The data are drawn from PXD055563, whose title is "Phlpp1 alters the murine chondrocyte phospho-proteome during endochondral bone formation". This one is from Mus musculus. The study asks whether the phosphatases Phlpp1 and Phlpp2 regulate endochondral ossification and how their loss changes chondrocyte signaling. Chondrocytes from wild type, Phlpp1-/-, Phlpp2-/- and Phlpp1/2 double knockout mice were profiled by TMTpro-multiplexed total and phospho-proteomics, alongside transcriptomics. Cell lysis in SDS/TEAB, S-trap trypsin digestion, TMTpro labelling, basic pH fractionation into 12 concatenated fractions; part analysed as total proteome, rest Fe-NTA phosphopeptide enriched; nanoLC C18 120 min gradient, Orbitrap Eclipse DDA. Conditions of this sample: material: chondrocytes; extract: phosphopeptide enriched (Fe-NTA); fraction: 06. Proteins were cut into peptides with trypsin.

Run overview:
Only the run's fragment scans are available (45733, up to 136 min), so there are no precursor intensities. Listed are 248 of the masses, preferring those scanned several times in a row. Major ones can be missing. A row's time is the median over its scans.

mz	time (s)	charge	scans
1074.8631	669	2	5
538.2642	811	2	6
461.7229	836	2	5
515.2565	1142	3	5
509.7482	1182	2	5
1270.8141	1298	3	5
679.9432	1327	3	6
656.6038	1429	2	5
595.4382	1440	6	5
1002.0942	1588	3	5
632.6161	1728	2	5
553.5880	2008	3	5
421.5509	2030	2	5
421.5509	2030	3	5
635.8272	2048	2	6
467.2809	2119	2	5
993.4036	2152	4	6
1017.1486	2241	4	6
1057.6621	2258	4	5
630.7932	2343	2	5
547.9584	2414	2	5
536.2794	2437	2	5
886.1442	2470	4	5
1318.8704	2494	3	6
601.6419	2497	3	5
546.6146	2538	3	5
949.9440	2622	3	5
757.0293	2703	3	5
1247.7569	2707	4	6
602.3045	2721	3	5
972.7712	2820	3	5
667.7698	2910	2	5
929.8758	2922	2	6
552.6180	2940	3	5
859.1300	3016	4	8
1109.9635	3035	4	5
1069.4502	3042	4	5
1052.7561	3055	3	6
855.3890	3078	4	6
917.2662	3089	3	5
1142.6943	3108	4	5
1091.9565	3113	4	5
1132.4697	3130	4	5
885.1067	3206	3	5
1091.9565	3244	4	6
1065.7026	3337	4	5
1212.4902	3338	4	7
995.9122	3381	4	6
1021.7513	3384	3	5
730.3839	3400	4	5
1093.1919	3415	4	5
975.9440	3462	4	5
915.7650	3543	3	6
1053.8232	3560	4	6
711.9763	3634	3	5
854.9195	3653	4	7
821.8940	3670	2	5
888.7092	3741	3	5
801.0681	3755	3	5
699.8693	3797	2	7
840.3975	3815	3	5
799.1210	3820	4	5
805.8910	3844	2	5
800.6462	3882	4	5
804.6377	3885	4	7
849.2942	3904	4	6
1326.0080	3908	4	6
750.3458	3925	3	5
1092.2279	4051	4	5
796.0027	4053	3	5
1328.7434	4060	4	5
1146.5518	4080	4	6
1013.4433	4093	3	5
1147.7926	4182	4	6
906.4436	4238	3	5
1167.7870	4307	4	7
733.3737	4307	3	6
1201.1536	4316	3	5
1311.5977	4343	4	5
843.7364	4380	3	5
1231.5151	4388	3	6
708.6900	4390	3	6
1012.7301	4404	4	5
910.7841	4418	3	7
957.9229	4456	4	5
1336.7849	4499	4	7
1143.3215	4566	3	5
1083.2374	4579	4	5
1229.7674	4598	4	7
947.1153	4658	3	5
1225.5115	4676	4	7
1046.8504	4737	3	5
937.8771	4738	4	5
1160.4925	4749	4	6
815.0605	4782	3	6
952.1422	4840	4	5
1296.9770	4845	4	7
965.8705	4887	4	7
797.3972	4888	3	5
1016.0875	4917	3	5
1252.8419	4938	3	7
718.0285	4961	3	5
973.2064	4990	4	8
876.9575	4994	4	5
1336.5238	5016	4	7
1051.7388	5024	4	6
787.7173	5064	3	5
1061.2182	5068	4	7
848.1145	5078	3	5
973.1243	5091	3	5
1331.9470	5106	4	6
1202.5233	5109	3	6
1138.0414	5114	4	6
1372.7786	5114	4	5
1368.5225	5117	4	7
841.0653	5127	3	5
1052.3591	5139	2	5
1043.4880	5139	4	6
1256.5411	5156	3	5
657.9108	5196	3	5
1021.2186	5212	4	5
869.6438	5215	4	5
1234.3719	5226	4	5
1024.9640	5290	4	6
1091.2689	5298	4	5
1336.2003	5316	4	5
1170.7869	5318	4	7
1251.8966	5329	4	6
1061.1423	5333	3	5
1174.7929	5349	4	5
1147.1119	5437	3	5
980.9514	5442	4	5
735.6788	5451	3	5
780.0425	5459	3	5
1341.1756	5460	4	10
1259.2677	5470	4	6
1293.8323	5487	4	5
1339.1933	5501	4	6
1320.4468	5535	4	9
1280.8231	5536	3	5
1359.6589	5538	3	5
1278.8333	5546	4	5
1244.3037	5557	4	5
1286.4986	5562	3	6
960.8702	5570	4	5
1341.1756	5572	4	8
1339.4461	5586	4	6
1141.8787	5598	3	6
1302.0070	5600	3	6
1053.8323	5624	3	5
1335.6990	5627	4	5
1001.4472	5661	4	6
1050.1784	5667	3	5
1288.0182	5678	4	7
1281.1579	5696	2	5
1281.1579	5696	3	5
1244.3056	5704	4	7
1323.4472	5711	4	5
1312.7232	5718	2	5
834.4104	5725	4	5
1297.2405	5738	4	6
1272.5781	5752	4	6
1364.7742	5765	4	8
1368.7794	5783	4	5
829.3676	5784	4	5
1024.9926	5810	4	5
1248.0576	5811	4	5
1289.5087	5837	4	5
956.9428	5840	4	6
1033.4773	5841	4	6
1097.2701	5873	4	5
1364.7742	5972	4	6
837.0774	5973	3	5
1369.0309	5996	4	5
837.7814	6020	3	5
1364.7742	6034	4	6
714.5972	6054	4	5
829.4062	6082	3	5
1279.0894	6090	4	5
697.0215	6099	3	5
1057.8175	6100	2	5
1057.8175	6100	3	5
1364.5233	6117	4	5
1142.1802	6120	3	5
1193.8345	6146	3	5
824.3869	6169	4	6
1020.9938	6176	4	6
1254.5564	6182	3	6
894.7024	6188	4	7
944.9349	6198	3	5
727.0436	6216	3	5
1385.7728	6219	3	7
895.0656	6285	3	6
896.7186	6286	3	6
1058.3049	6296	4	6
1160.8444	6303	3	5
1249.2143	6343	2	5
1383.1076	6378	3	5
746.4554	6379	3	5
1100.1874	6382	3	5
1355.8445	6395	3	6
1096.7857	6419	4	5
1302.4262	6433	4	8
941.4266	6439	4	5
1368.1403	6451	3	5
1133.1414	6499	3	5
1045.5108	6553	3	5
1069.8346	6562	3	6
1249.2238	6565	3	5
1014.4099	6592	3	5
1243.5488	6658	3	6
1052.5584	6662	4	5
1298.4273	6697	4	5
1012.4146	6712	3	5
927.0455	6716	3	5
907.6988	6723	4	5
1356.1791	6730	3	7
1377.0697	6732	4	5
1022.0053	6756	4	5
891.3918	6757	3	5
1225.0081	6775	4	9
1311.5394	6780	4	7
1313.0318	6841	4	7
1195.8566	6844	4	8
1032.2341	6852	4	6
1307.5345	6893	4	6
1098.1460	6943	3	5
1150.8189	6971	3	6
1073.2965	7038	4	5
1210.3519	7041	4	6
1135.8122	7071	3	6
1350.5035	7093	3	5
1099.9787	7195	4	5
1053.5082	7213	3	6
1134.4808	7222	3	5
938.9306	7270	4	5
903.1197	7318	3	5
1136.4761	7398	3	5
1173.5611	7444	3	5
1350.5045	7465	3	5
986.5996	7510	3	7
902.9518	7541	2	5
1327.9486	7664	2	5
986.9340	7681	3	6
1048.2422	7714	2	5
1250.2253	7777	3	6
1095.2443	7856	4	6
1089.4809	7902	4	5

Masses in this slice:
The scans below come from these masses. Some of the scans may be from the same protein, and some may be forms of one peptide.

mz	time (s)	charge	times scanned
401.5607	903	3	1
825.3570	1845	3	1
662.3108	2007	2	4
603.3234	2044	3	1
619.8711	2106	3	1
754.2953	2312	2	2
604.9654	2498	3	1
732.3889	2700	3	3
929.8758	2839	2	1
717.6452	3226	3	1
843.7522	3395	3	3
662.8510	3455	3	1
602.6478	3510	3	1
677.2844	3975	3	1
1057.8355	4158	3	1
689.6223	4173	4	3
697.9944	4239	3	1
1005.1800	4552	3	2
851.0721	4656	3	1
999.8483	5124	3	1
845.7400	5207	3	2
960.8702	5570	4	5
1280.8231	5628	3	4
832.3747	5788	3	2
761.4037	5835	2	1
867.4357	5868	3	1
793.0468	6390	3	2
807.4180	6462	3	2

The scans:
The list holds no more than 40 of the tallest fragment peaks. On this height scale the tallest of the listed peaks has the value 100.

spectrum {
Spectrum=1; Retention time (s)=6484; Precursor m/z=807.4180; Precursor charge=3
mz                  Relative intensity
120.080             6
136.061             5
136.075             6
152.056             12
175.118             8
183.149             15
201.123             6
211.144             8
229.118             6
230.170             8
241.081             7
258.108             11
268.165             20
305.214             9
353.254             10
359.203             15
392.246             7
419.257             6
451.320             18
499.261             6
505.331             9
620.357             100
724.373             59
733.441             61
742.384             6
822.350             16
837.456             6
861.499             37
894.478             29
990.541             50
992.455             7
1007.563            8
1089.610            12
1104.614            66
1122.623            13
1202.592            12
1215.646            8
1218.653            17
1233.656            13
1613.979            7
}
Putative peptide: [+304.2071]-SLDLQEVEPLGLPQAS[+79.9663]PSR - 99%
Protein: Enhancer of mRNA-decapping protein 4 (Edc4, Q3UJB9)
Explained peaks:
175.118,y1
359.203,y3
822.350,y7
992.455,y9
1202.592,y11
392.246,b1
505.331,b2
620.357,b3
733.441,b4
861.499,b5
990.541,b6
1089.610,b7
1218.653,b8
499.261,y5-98
724.373,y7-98
837.456,y8-98
894.478,y9-98
1007.563,y10-98
1104.614,y11-98
1233.656,y12-98
183.149,internal-PL-28
201.123,internal-LD-28
211.144,internal-PL
229.118,internal-LD
258.108,internal-QE
268.165,internal-PLG
305.214,tag ion

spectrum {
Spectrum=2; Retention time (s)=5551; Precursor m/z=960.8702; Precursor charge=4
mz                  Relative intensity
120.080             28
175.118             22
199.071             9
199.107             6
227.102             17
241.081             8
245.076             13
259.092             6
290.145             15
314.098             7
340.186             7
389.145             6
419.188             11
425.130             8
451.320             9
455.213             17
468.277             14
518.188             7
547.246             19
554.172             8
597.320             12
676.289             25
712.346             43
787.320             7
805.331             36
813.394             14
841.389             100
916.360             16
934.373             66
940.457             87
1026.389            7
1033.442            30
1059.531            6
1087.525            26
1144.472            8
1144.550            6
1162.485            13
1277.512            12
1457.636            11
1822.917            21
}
Putative peptide: [+304.2071]-YEDEVFGDS[+79.9663]EPELDEES[+79.9663]EDEVEEEQEDR - 99%
Protein: Ras GTPase-activating protein-binding protein 2 (G3bp2, P97379)
Explained peaks:
175.118,y1
290.145,y2
419.188,y3
547.246,y4
676.289,y5
805.331,y6
934.373,y7
1033.442,y8
1162.485,y9
1277.512,y10
468.277,b1
597.320,b2
712.346,b3
841.389,b4
940.457,b5
1087.525,b6
1144.550,b7
787.320,y6-18
916.360,y7-18
1144.472,y9-18
1457.636,b10-98
813.394,a4
1059.531,a6
199.107,internal-EP-28
227.102,internal-EP
241.081,internal-EE-18
245.076,internal-ED
259.092,internal-EE
340.186,internal-PEL
455.213,internal-PELD
120.080,immonium F

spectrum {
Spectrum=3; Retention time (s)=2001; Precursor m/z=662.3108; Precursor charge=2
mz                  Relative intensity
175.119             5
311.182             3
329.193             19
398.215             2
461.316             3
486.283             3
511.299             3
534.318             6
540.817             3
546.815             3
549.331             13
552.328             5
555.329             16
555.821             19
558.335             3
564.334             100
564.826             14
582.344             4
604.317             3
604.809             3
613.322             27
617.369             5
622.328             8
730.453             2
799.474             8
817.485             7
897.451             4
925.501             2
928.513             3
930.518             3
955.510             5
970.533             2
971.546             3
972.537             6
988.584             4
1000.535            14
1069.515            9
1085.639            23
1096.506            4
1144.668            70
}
Putative peptide: [+304.2071]-RSS[+79.9663]LS[+79.9663]PGR - 55% / [+304.2071]-RS[+79.9663]SLS[+79.9663]PGR - 40%
Protein: Probable ATP-dependent RNA helicase DDX23 (Ddx23, D3Z0M9)
Explained peaks under the best match:
175.119,y1
329.193,y3
461.316,b1
311.182,y3-18
398.215,y4-98
511.299,y5-98
617.369,b3-98
730.453,b4-98
897.451,b5-98
613.322,precursor-98^2+

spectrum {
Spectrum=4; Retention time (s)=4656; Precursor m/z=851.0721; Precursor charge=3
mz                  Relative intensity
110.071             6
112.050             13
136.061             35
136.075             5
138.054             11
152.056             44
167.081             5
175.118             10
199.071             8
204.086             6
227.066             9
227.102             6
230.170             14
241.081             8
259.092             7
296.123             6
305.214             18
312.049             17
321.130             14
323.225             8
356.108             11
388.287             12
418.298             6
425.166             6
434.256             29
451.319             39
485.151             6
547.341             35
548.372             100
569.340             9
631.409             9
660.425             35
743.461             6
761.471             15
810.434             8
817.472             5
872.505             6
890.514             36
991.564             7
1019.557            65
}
Putative peptide: [+304.2071]-EIITEEPS[+79.9663]EEEADM[+15.9949]PK[+304.2071] - 99%
Protein: Nucleolar RNA helicase 2 (Ddx21, Q9JIK5)
Explained peaks:
451.319,y1
548.372,y2
810.434,y4
434.256,b1
547.341,b2
660.425,b3
761.471,b4
890.514,b5
1019.557,b6
631.409,y3-64
817.472,y5-64
743.461,b4-18
872.505,b5-18
991.564,a6
227.102,internal-EP
241.081,internal-EE-18
259.092,internal-EE
305.214,tag ion

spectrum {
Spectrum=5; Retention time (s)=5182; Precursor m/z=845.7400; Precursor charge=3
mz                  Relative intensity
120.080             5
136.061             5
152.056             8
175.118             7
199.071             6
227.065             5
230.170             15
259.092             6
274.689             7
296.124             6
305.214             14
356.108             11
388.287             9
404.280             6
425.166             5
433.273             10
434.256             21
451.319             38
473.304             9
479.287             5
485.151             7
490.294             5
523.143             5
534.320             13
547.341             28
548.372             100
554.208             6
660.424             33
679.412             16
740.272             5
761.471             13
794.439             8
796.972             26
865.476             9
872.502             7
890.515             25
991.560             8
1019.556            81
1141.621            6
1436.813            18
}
Against scan 4, the neutral mass is about 16.00 Da lighter. The peaks in common include scan 4's b1, b2, b3, b4, b5, b6, y1 and y2. Shifted by that mass: scan 4's y4 to 794.439.
Putative peptide: [+304.2071]-EIITEEPS[+79.9663]EEEADMPK[+304.2071] - 99%
Protein: Nucleolar RNA helicase 2 (Ddx21, Q9JIK5)
Explained peaks:
451.319,y1
548.372,y2
274.689,y2^2+
679.412,y3
794.439,y4
865.476,y5
434.256,b1
547.341,b2
660.424,b3
761.471,b4
890.515,b5
1019.556,b6
872.502,b5-18
991.560,a6
259.092,internal-EE
523.143,internal-EEPS[+79.9663]
305.214,tag ion

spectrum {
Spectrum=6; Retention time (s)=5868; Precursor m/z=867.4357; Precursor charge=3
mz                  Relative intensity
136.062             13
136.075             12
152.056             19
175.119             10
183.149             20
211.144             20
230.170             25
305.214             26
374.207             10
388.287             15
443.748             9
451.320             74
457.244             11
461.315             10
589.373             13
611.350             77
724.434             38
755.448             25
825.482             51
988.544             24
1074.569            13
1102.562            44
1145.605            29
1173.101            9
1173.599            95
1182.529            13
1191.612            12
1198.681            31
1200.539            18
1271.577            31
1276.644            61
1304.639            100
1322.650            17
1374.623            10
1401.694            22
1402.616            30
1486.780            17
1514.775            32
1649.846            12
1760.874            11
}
Putative peptide: [+304.2071]-RQPS[+79.9663]MSEAMPLYTLC[+57.0215]K[+304.2071] - 98%
Protein: RNA polymerase II subunit A C-terminal domain phosphatase (Ctdp1, Q7TSG2)
Explained peaks:
451.320,y1
611.350,y2
724.434,y3
825.482,y4
988.544,y5
1198.681,y7
461.315,b1
589.373,b2
1200.539,b7
1271.577,b8
1402.616,b9
755.448,b4-98
443.748,b5-98^2+
1102.562,b7-98
1182.529,b7-18
1173.599,b8-98
1304.639,b9-98
1401.694,b10-98
1514.775,b11-98
1374.623,a9
183.149,internal-PL-28
211.144,internal-PL
374.207,internal-PLY
136.075,immonium Y
305.214,tag ion

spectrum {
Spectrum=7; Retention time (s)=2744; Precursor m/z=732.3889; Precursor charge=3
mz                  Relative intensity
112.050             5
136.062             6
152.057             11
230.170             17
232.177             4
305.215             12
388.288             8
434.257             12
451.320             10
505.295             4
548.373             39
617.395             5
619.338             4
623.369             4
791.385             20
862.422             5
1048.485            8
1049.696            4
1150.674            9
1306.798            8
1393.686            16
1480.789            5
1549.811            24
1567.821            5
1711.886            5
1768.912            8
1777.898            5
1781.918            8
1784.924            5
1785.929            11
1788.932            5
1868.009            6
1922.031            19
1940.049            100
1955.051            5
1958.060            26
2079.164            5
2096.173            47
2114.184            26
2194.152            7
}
Putative peptide: [+304.2071]-EANGDAGEK[+304.2071]S[+79.9663]PK[+304.2071] - 99%
Protein: Nucleolar RNA helicase 2 (Ddx21, Q9JIK5)
Explained peaks:
451.320,y1
548.373,y2
434.257,b1
505.295,b2
619.338,b3
791.385,b5
862.422,b6
1048.485,b8
1480.789,b9
617.395,y3-98
1049.696,y4-98
1306.798,y7-98
1549.811,b10-98
305.215,tag ion

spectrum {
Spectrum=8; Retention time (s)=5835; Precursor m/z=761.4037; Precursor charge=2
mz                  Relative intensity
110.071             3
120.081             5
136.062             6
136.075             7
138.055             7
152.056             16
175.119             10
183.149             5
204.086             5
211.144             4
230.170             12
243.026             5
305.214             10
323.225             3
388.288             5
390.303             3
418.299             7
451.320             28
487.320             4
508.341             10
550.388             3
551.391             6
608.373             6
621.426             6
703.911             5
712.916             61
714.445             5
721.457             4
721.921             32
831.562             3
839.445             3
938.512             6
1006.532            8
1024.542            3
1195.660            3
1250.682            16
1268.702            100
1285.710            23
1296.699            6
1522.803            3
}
Putative peptide: [+304.2071]-LS[+79.9663]VGAYVSSVR - 85% / something else - 15%
Protein: SEC23-interacting protein (Sec23ip, Q6NZC7)
Explained peaks:
175.119,y1
418.299,b1
1006.532,y10-98
487.320,b2-98
714.445,b5-98
390.303,a1
136.075,immonium Y
305.214,tag ion

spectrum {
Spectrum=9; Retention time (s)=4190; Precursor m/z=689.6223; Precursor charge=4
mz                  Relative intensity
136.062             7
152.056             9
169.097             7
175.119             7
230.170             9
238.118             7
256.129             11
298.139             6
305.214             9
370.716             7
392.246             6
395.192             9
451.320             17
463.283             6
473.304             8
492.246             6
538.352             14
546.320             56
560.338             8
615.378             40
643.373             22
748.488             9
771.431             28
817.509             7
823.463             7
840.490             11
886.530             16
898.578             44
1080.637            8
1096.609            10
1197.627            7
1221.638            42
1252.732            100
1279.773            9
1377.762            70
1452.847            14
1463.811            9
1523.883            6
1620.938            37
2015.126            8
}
Putative peptide: [+304.2071]-SAT[+79.9663]PPPAEPASLPQEPPK[+304.2071]PR - 99%
Protein: a variant or close relative of Ras GTPase-activating protein-binding protein 2 (G3bp2, P97379)
Explained peaks:
175.119,y1
898.578,y5
1252.732,y8
1452.847,y10
1523.883,y11
1620.938,y12
2015.126,y16
392.246,b1
463.283,b2
546.320,b3-98
643.373,b4-98
169.097,internal-PA
238.118,internal-PAS-18
256.129,internal-PAS
298.139,internal-PAE
395.192,internal-PPAE
492.246,internal-PPPAE
305.214,tag ion

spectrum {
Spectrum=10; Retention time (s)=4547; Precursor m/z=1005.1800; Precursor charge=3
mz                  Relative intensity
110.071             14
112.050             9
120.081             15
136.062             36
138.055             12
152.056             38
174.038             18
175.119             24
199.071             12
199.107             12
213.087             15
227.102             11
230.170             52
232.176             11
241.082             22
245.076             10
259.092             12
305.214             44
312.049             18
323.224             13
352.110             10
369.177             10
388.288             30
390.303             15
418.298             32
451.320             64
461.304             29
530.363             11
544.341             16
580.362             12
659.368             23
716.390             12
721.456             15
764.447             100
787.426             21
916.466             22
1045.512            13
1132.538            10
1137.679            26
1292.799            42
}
Putative peptide: [+304.2071]-LGS[+79.9663]DGAEESM[+15.9949]ETLPK[+304.2071]PSEK[+304.2071] - 99%
Protein: Nucleolar RNA helicase 2 (Ddx21, Q9JIK5)
Explained peaks:
451.320,y1
580.362,y2
764.447,y4
418.298,b1
544.341,b3-98
659.368,b4-98
716.390,b5-98
787.426,b6-98
916.466,b7-98
1045.512,b8-98
1132.538,b9-98
390.303,a1
305.214,tag ion

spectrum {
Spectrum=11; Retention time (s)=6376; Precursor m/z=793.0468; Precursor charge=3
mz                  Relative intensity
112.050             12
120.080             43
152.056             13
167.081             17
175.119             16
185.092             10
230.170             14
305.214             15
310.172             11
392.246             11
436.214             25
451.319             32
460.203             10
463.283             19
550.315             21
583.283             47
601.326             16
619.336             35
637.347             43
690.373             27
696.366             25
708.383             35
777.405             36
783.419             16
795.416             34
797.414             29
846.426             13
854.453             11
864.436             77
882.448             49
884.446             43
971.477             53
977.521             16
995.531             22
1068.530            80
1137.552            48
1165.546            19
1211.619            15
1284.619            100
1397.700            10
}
Putative peptide: [+304.2071]-SASSASSLFS[+79.9663]PSSTLFSSSR - 99%
Protein: Pumilio homolog 1 (Pum1, Q80U78)
Explained peaks:
175.119,y1
436.214,y4
583.283,y5
696.366,y6
797.414,y7
884.446,y8
971.477,y9
1068.530,y10
392.246,b1
463.283,b2
550.315,b3
637.347,b4
708.383,b5
795.416,b6
882.448,b7
995.531,b8
1137.552,y11-98
1284.619,y12-98
1397.700,y13-98
619.336,b4-18
690.373,b5-18
777.405,b6-18
864.436,b7-18
977.521,b8-18
1211.619,b10-98
854.453,a7
167.081,internal-PS-18
185.092,internal-PS
120.080,immonium F
305.214,tag ion

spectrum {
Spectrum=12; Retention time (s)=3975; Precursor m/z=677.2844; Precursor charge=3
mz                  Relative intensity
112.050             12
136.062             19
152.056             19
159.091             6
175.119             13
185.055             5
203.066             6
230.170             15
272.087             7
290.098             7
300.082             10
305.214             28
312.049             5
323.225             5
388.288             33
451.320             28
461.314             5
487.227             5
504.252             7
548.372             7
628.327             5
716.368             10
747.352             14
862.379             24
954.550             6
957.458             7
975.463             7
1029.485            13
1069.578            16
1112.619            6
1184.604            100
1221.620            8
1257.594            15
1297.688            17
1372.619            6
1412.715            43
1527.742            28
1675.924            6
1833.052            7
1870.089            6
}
Putative peptide: [+304.2071]-RPPPAMDDLDDDSDS[+79.9663] - 50% / [+304.2071]-RPPPAMDDLDDDS[+79.9663]DS - 50%
Protein: Prostaglandin E synthase 3 like (Ptges3l, A2A4P5)
Explained peaks under the best match:
461.314,b1
954.550,b6
1069.578,b7
1184.604,b8
1297.688,b9
1412.715,b10
1527.742,b11
203.066,y2-98
290.098,y3-98
305.214,tag ion

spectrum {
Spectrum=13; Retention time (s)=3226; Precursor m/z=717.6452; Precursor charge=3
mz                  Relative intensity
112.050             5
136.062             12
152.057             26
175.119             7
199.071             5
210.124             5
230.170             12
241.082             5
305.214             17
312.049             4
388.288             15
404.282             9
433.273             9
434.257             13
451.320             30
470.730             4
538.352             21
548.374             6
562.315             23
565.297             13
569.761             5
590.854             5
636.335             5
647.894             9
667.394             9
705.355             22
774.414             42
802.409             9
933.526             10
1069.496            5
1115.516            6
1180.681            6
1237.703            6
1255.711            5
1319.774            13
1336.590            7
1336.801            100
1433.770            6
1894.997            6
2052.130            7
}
Putative peptide: [+304.2071]-EMAS[+79.9663]PSSES[+79.9663]NESK[+304.2071] - 35% / [+304.2071]-EMAS[+79.9663]PSS[+79.9663]ESNESK[+304.2071] - 30% / [+304.2071]-EMAS[+79.9663]PS[+79.9663]SESNESK[+304.2071] - 25%
Protein: SEC23-interacting protein (Sec23ip, Q6NZC7)
Explained peaks under the best match:
451.320,y1
538.352,y2
667.394,y3
434.257,b1
565.297,b2
636.335,b3
705.355,b4-98
802.409,b5-98
305.214,tag ion

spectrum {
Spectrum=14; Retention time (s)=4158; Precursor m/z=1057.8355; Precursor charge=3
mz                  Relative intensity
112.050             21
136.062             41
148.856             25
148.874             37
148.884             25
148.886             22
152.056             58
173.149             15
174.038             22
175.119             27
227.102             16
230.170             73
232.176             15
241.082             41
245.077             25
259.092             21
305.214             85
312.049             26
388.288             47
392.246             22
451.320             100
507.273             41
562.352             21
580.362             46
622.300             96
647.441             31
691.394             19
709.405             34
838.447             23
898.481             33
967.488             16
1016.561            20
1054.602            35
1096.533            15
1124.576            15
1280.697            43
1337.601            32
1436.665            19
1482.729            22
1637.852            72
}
Putative peptide: [+304.2071]-SDDK[+304.2071]PEIEDVGS[+79.9663]DEEEEEK[+304.2071] - 99%
Protein: Heat shock protein HSP 90-alpha (Hsp90aa1, P07901)
Explained peaks:
451.320,y1
580.362,y2
709.405,y3
838.447,y4
967.488,y5
1096.533,y6
392.246,b1
507.273,b2
622.300,b3
1054.602,b4
1280.697,b6
1637.852,b9
562.352,y2-18
691.394,y3-18
1337.601,y9-98
1436.665,y10-98
227.102,internal-PE
241.082,internal-EE-18
245.077,internal-ED
259.092,internal-EE
305.214,tag ion

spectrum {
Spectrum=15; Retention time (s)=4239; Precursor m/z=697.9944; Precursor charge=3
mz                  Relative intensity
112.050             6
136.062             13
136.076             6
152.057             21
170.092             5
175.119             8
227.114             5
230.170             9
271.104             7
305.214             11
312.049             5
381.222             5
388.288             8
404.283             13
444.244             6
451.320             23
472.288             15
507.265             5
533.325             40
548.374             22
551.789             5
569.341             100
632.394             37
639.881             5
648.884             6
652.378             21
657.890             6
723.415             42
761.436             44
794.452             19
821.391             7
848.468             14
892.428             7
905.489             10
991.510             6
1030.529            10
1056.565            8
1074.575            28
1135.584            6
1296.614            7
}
Putative peptide: [+304.2071]-VEVESGGS[+79.9663]AAAT[+79.9663]PPLSR - 98%
Protein: TSC22 domain family protein 4 (Tsc22d4, Q9EQN3)
Explained peaks:
175.119,y1
472.288,y4
569.341,y5
821.391,y7
892.428,y8
404.283,b1
533.325,b2
632.394,b3
761.436,b4
848.468,b5
905.489,b6
652.378,y6-98
723.415,y7-98
794.452,y8-98
305.214,tag ion

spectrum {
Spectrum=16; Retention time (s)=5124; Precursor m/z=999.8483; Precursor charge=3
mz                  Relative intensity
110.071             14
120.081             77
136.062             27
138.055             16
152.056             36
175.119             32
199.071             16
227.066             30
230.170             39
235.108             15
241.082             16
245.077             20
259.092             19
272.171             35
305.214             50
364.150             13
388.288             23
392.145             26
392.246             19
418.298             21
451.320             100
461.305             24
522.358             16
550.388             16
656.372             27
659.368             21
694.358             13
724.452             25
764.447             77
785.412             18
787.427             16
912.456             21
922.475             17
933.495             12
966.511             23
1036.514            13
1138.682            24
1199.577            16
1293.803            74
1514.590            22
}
Against scan 10, the neutral mass is about 16.00 Da lighter. The peaks in common include that scan's b1, y1 and y4.
Putative peptide: [+304.2071]-LGS[+79.9663]DGAEESMETLPK[+304.2071]PSEK[+304.2071] - 90%
Protein: Nucleolar RNA helicase 2 (Ddx21, Q9JIK5)
Explained peaks:
451.320,y1
764.447,y4
1293.803,y6
418.298,b1
659.368,b4-98
787.427,b6-98
305.214,tag ion

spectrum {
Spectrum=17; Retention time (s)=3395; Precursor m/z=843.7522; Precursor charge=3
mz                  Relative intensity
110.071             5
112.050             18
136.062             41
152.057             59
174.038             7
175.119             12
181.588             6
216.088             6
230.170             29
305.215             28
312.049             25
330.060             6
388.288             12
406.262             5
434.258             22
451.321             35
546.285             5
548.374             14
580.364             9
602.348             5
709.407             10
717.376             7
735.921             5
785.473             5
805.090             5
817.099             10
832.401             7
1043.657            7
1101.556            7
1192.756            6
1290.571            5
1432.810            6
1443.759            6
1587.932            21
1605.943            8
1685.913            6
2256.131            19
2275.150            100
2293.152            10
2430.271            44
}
Putative peptide: [+304.2071]-EVS[+79.9663]DDEAEEK[+304.2071]EEK[+304.2071] - 99%
Protein: Heat shock protein HSP 90-alpha (Hsp90aa1, P07901)
Explained peaks:
451.321,y1
580.364,y2
709.407,y3
735.921,y7^2+
434.258,b1
602.348,b3-98
717.376,b4-98
832.401,b5-98
1290.571,b9-98
406.262,a1
305.215,tag ion

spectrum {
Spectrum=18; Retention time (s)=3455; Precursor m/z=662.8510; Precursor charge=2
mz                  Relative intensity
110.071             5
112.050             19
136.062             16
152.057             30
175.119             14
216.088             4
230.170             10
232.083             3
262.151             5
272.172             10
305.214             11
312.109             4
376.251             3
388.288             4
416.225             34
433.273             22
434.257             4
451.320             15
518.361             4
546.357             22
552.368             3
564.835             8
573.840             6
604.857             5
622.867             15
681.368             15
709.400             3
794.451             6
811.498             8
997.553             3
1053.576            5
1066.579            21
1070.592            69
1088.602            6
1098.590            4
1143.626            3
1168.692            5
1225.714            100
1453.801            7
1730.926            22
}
Putative peptide: [+304.2071]-QIPVS[+79.9663]PGSR - 99%
Protein: Transmembrane protein 88 (Tmem88, Q9D0N8)
Explained peaks:
175.119,y1
262.151,y2
416.225,y4
433.273,b1
546.357,b2
681.368,y7-98
794.451,y8-98
811.498,b5-98
518.361,a2
305.214,tag ion

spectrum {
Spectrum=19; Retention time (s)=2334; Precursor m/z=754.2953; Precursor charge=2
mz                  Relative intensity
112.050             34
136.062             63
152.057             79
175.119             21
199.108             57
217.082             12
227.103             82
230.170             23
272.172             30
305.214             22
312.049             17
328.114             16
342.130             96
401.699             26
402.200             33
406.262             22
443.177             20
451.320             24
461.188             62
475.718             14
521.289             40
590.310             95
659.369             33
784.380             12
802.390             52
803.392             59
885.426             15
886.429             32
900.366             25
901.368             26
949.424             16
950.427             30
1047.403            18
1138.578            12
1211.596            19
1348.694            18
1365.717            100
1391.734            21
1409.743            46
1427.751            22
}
Putative peptide: [+304.2071]-TDS[+79.9663]PDM[+15.9949]PEDT - 99%
Protein: DET1- and DDB1-associated protein 1 (Dda1, Q9D9Z5)
Explained peaks:
461.188,y4
406.262,b1
521.289,b2
900.366,b5
1047.403,b6
217.082,y2-18
443.177,y4-18
590.310,b3-98
802.390,b5-98
949.424,b6-98
342.130,internal-PED
305.214,tag ion
901.368,b5 M+1

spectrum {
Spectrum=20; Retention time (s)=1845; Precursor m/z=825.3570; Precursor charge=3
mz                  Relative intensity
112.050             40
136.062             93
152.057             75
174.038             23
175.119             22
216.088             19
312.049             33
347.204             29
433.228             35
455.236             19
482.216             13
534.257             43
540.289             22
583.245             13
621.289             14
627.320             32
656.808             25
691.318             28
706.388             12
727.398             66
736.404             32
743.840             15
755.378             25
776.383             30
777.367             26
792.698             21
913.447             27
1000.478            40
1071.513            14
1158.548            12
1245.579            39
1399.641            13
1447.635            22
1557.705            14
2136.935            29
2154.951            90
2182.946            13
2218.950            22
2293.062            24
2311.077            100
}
Putative peptide: [+304.2071]-RYS[+79.9663]GDSDSSASSAQSGPM[+15.9949]GAR - 99%
Protein: GAS2-like protein 1 (Gas2l1, Q8JZP9)
Explained peaks:
175.119,y1
691.318,y7
482.216,b5^2+
583.245,b7^2+
540.289,y6-64
627.320,y7-64
755.378,y8-64
913.447,y10-64
1000.478,y11-64
1071.513,y12-64
1158.548,y13-64
1245.579,y14-64
1447.635,y16-64
347.204,b3-98^2+
433.228,b5-98^2+
534.257,b7-98^2+
621.289,b9-98^2+
656.808,b10-98^2+
1399.641,b11-98
743.840,b12-98^2+
1557.705,b13-98
792.698,precursor-98^3+

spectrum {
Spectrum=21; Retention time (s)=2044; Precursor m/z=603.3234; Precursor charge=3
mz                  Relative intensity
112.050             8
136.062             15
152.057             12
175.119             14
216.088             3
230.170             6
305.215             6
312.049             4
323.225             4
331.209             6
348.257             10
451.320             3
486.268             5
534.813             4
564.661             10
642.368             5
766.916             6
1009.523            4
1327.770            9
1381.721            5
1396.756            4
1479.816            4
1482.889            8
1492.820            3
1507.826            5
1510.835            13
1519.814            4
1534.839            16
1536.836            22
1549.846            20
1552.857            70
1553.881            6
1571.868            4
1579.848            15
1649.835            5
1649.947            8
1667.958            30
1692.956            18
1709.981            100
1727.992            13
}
Putative peptide: [+304.2071]-SEK[+304.2071]DRS[+79.9663]LER - 85% / something else - 15%
Protein: Adenomatous polyposis coli protein (Apc, Q61315)
Explained peaks:
175.119,y1
534.813,b4^2+
486.268,y4-98
642.368,y5-98
305.215,tag ion

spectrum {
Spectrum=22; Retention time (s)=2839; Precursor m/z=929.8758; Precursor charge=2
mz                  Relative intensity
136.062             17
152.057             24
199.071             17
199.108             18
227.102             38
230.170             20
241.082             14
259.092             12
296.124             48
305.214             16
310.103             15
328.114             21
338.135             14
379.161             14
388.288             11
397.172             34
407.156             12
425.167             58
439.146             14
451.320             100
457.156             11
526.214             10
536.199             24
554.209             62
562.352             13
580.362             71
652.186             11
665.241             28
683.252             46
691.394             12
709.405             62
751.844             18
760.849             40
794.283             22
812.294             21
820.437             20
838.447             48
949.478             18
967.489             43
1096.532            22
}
Putative peptide: no peptide assigned

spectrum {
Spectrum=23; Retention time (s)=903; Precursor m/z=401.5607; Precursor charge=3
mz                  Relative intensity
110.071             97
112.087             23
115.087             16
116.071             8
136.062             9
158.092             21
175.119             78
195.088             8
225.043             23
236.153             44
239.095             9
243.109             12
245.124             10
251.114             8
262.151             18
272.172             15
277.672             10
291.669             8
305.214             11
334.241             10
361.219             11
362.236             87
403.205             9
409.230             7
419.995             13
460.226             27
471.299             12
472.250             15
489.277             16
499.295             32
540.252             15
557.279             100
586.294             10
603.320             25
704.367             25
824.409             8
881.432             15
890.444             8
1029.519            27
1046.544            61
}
Putative peptide: [+304.2071]-GQRPGGGNR - 95%
Protein: Nucleolar RNA helicase 2 (Ddx21, Q9JIK5)
Explained peaks:
175.119,y1
403.205,y4
460.226,y5
557.279,y6
362.236,b1
158.092,y1-17
540.252,y6-17
824.409,y8-17
334.241,a1
112.087,immonium R-17
305.214,tag ion
Another precursor seems to contribute: [+304.2071]-GHTNQVSR/3 at m/z 401.56, with y2 262.151, y3 361.219, y4 489.277, b2 499.295, y5 603.320, y6 704.367

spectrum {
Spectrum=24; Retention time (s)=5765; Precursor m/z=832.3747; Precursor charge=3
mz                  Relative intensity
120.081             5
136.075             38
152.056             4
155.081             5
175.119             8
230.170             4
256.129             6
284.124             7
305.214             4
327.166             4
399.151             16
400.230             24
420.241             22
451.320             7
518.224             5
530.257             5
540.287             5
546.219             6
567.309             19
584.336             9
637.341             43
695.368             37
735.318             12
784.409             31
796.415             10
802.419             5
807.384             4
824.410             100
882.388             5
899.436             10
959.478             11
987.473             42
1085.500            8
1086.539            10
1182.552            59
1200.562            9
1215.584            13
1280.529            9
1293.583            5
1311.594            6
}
Putative peptide: [+304.2071]-DFQEYVEPGEDFPAS[+79.9663]PQR - 99%
Protein: Cytoplasmic dynein 1 light intermediate chain 1 (Dync1li1, Q8R1Q8)
Explained peaks:
175.119,y1
400.230,y3
735.318,y6
882.388,y7
1280.529,y11
420.241,b1
567.309,b2
695.368,b3
824.410,b4
987.473,b5
1086.539,b6
1215.584,b7
540.287,y5-98
637.341,y6-98
784.409,y7-98
899.436,y8-98
1085.500,y10-98
1182.552,y11-98
1311.594,y12-98
807.384,b4-17
796.415,a4
959.478,a5
155.081,internal-PG
284.124,internal-EPG
399.151,internal-PGED
546.219,internal-PGEDF
120.081,immonium F
136.075,immonium Y
305.214,tag ion

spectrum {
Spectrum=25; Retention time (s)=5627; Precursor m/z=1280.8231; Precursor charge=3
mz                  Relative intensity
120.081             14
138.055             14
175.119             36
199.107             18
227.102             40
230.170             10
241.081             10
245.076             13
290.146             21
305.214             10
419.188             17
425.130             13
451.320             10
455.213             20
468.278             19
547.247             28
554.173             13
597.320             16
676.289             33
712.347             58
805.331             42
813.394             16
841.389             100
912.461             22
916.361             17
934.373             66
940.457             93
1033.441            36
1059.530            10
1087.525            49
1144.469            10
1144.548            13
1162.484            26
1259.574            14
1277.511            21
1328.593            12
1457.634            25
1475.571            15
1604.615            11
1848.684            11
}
The same neutral mass as scan 2, in a different charge state. Shared peaks include scan 2's y3, y4, y5, y6, y7, y8, y9 and y10.
Putative peptide: [+304.2071]-YEDEVFGDS[+79.9663]EPELDEES[+79.9663]EDEVEEEQEDR - 99%
Protein: Ras GTPase-activating protein-binding protein 2 (G3bp2, P97379)
Explained peaks:
175.119,y1
290.146,y2
419.188,y3
547.247,y4
676.289,y5
805.331,y6
934.373,y7
1033.441,y8
1162.484,y9
1277.511,y10
468.278,b1
597.320,b2
712.347,b3
841.389,b4
940.457,b5
1087.525,b6
1144.548,b7
1259.574,b8
916.361,y7-18
1144.469,y9-18
1475.571,y12-98
1604.615,y13-98
1848.684,y15-98
1328.593,b9-98
1457.634,b10-98
813.394,a4
912.461,a5
1059.530,a6
199.107,internal-EP-28
227.102,internal-EP
245.076,internal-ED
455.213,internal-PELD
120.081,immonium F
305.214,tag ion

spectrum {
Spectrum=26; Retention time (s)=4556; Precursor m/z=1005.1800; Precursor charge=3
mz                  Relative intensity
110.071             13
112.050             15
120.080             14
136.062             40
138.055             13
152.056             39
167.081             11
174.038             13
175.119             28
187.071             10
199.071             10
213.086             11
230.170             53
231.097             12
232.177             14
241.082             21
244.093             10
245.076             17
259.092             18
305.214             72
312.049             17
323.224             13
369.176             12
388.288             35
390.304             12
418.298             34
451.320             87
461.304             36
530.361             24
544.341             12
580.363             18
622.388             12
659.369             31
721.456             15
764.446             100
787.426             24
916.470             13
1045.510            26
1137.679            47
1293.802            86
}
Same precursor as scan 10 and at about the same time. Shared peaks include scan 10's b1, y1, y2 and y4.
Putative peptide: [+304.2071]-LGS[+79.9663]DGAEESM[+15.9949]ETLPK[+304.2071]PSEK[+304.2071] - 99%
Protein: Nucleolar RNA helicase 2 (Ddx21, Q9JIK5)
Explained peaks:
451.320,y1
580.363,y2
764.446,y4
1293.802,y6
418.298,b1
544.341,b3-98
659.369,b4-98
787.426,b6-98
916.470,b7-98
1045.510,b8-98
390.304,a1
213.086,internal-ET-18
231.097,internal-ET
241.082,internal-EE-18
244.093,internal-DGA
259.092,internal-EE
530.361,internal-PK[+304.2071]
305.214,tag ion

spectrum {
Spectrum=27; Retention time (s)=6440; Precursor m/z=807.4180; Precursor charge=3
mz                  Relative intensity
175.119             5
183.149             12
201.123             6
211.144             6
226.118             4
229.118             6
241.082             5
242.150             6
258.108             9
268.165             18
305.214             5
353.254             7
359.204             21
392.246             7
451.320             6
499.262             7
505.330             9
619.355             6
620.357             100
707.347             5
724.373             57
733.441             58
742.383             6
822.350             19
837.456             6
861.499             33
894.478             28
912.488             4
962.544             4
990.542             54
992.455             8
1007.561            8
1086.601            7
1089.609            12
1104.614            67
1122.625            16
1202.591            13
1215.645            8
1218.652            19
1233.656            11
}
Same precursor as scan 1. Recurring here: scan 1's b6, b7, b8, y1, y3, y7, y9 and y11.
Putative peptide: [+304.2071]-SLDLQEVEPLGLPQAS[+79.9663]PSR - 99%
Protein: Enhancer of mRNA-decapping protein 4 (Edc4, Q3UJB9)
Explained peaks:
175.119,y1
359.204,y3
822.350,y7
992.455,y9
1202.591,y11
392.246,b1
505.330,b2
620.357,b3
733.441,b4
861.499,b5
990.542,b6
1089.609,b7
1218.652,b8
499.262,y5-98
724.373,y7-98
837.456,y8-98
894.478,y9-98
1007.561,y10-98
1104.614,y11-98
1233.656,y12-98
707.347,y13-17^2+
962.544,a6
183.149,internal-PL-28
201.123,internal-LD-28
211.144,internal-PL
226.118,internal-PQ
229.118,internal-LD
242.150,internal-LQ
258.108,internal-QE
268.165,internal-PLG
305.214,tag ion

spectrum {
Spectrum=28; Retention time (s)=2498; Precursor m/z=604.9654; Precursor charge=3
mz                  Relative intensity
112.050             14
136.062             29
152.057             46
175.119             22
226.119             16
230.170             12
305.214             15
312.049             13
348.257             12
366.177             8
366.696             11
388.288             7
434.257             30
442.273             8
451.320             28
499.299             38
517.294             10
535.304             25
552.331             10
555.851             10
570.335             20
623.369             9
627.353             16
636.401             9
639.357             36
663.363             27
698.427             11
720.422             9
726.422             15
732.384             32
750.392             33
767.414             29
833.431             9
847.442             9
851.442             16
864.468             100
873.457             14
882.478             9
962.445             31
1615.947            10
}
Putative peptide: [+304.2071]-ETQSTPQS[+79.9663]APQVR - 99%
Protein: RAS protein activator like 2 (Rasal2, E9PW37)
Explained peaks:
175.119,y1
499.299,y4
570.335,y5
962.445,y8
434.257,b1
535.304,b2
663.363,b3
750.392,b4
851.442,b5
639.357,y6-98
767.414,y7-98
864.468,y8-98
517.294,b2-18
732.384,b4-18
833.431,b5-18
226.119,internal-PQ
305.214,tag ion

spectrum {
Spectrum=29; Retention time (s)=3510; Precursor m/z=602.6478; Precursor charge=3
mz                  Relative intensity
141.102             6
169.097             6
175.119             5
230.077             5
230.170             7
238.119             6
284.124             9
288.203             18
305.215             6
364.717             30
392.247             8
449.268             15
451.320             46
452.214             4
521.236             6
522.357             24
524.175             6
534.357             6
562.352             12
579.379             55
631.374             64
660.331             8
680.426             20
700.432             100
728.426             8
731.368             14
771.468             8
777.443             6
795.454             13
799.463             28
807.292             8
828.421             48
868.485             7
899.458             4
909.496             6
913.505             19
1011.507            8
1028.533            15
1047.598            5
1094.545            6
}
Putative peptide: [+304.2071]-SGLS[+79.9663]PANDTGAK[+304.2071] - 99%
Protein: Glycylpeptide N-tetradecanoyltransferase 1 (Nmt1, O70310)
Explained peaks:
451.320,y1
522.357,y2
579.379,y3
680.426,y4
795.454,y5
909.496,y6
392.247,b1
449.268,b2
562.352,b3
777.443,y5-18
631.374,b4-98
728.426,b5-98
799.463,b6-98
913.505,b7-98
1028.533,b8-98
534.357,a3
141.102,internal-PA-28
169.097,internal-PA
230.077,internal-ND
305.215,tag ion

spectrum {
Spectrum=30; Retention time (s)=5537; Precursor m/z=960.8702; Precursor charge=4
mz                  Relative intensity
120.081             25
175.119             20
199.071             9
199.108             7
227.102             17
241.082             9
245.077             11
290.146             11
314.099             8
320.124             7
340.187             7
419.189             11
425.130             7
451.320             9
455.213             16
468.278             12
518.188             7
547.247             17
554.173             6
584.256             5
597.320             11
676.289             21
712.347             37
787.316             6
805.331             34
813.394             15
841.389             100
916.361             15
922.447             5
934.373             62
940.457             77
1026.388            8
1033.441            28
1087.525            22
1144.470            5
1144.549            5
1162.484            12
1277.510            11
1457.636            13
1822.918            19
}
Same precursor as scan 2 and at about the same time. Recurring here: scan 2's y3, y4, y5, y6, y7, y8, y9 and y10.
Putative peptide: [+304.2071]-YEDEVFGDS[+79.9663]EPELDEES[+79.9663]EDEVEEEQEDR - 99%
Protein: Ras GTPase-activating protein-binding protein 2 (G3bp2, P97379)
Explained peaks:
175.119,y1
290.146,y2
419.189,y3
547.247,y4
676.289,y5
805.331,y6
934.373,y7
1033.441,y8
1162.484,y9
1277.510,y10
468.278,b1
597.320,b2
712.347,b3
841.389,b4
940.457,b5
1087.525,b6
1144.549,b7
787.316,y6-18
916.361,y7-18
1144.470,y9-18
922.447,b5-18
1457.636,b10-98
813.394,a4
199.108,internal-EP-28
227.102,internal-EP
245.077,internal-ED
320.124,internal-FGD
340.187,internal-PEL
455.213,internal-PELD
584.256,internal-PELDE
120.081,immonium F

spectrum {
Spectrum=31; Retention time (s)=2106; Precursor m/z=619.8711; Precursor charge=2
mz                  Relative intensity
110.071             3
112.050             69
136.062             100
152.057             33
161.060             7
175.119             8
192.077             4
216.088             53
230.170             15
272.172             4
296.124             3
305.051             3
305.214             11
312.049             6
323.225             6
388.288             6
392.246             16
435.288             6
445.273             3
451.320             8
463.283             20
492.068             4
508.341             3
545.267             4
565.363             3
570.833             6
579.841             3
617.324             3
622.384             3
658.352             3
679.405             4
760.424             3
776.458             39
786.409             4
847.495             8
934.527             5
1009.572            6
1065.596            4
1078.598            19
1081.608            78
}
Putative peptide: [+304.2071]-SAPGGGGK[+304.2071] - 99%
Protein: LIM and SH3 domain protein 1 (Lasp1, Q61792)
Explained peaks:
451.320,y1
508.341,y2
565.363,y3
622.384,y4
679.405,y5
776.458,y6
847.495,y7
392.246,b1
463.283,b2
445.273,b2-18
435.288,a2
305.214,tag ion

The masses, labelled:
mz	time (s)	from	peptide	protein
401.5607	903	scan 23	[+304.2071]-GQRPGGGNR	Ddx21
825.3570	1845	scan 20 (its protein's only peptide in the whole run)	[+304.2071]-RYS[+79.9663]GDSDSSASSAQSGPM[+15.9949]GAR	Gas2l1 (rests on one peptide)
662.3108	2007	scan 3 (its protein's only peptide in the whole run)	[+304.2071]-RSS[+79.9663]LS[+79.9663]PGR (site uncertain)	Ddx23 (rests on one peptide)
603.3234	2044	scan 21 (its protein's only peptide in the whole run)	[+304.2071]-SEK[+304.2071]DRS[+79.9663]LER	Apc (rests on one peptide)
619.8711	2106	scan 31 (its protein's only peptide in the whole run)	[+304.2071]-SAPGGGGK[+304.2071]	Lasp1 (rests on one peptide)
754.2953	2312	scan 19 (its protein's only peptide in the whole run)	[+304.2071]-TDS[+79.9663]PDM[+15.9949]PEDT	Dda1 (rests on one peptide)
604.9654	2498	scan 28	[+304.2071]-ETQSTPQS[+79.9663]APQVR	Rasal2
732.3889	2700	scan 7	[+304.2071]-EANGDAGEK[+304.2071]S[+79.9663]PK[+304.2071]	Ddx21
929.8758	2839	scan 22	unassigned	-
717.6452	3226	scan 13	[+304.2071]-EMAS[+79.9663]PSSES[+79.9663]NESK[+304.2071] (site uncertain)	Sec23ip
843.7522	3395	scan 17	[+304.2071]-EVS[+79.9663]DDEAEEK[+304.2071]EEK[+304.2071]	Hsp90aa1
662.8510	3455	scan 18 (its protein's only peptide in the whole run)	[+304.2071]-QIPVS[+79.9663]PGSR	Tmem88 (rests on one peptide)
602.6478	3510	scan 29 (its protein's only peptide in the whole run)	[+304.2071]-SGLS[+79.9663]PANDTGAK[+304.2071]	Nmt1 (rests on one peptide)
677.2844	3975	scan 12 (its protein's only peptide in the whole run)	[+304.2071]-RPPPAMDDLDDDSDS[+79.9663] (site uncertain)	Ptges3l (rests on one peptide)
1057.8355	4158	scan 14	[+304.2071]-SDDK[+304.2071]PEIEDVGS[+79.9663]DEEEEEK[+304.2071]	Hsp90aa1
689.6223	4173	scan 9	[+304.2071]-SAT[+79.9663]PPPAEPASLPQEPPK[+304.2071]PR	a variant or close relative of G3bp2
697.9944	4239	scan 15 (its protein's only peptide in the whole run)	[+304.2071]-VEVESGGS[+79.9663]AAAT[+79.9663]PPLSR	Tsc22d4 (rests on one peptide)
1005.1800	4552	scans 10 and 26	[+304.2071]-LGS[+79.9663]DGAEESM[+15.9949]ETLPK[+304.2071]PSEK[+304.2071]	Ddx21
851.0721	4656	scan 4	[+304.2071]-EIITEEPS[+79.9663]EEEADM[+15.9949]PK[+304.2071]	Ddx21
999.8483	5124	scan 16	[+304.2071]-LGS[+79.9663]DGAEESMETLPK[+304.2071]PSEK[+304.2071]	Ddx21
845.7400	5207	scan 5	[+304.2071]-EIITEEPS[+79.9663]EEEADMPK[+304.2071]	Ddx21
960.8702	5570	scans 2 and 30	[+304.2071]-YEDEVFGDS[+79.9663]EPELDEES[+79.9663]EDEVEEEQEDR	G3bp2
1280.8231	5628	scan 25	[+304.2071]-YEDEVFGDS[+79.9663]EPELDEES[+79.9663]EDEVEEEQEDR	G3bp2
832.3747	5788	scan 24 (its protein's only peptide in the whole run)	[+304.2071]-DFQEYVEPGEDFPAS[+79.9663]PQR	Dync1li1 (rests on one peptide)
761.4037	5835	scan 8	[+304.2071]-LS[+79.9663]VGAYVSSVR	Sec23ip
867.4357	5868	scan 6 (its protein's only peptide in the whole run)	[+304.2071]-RQPS[+79.9663]MSEAMPLYTLC[+57.0215]K[+304.2071]	Ctdp1 (rests on one peptide)
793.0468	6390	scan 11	[+304.2071]-SASSASSLFS[+79.9663]PSSTLFSSSR	Pum1
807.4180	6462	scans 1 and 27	[+304.2071]-SLDLQEVEPLGLPQAS[+79.9663]PSR	Edc4

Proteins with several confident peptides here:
- Scans 2, 9, 25 and 30: 2 peptides of Ras GTPase-activating protein-binding protein 2 (G3bp2, P97379) or of its close relatives.
- Scans 4, 5, 7, 10, 16, 23 and 26: 4 peptides of Nucleolar RNA helicase 2 (Ddx21, Q9JIK5). These scans cover residues 11-29, 111-126, 135-146 and 831-839 of its 851 residues.
- Scans 8 and 13: 2 peptides of SEC23-interacting protein (Sec23ip, Q6NZC7). These scans cover residues 732-744 and 747-757 of its 998 residues.
- Scans 14 and 17: 2 peptides of Heat shock protein HSP 90-alpha (Hsp90aa1, P07901). These scans cover residues 229-241 and 252-270 of its 733 residues.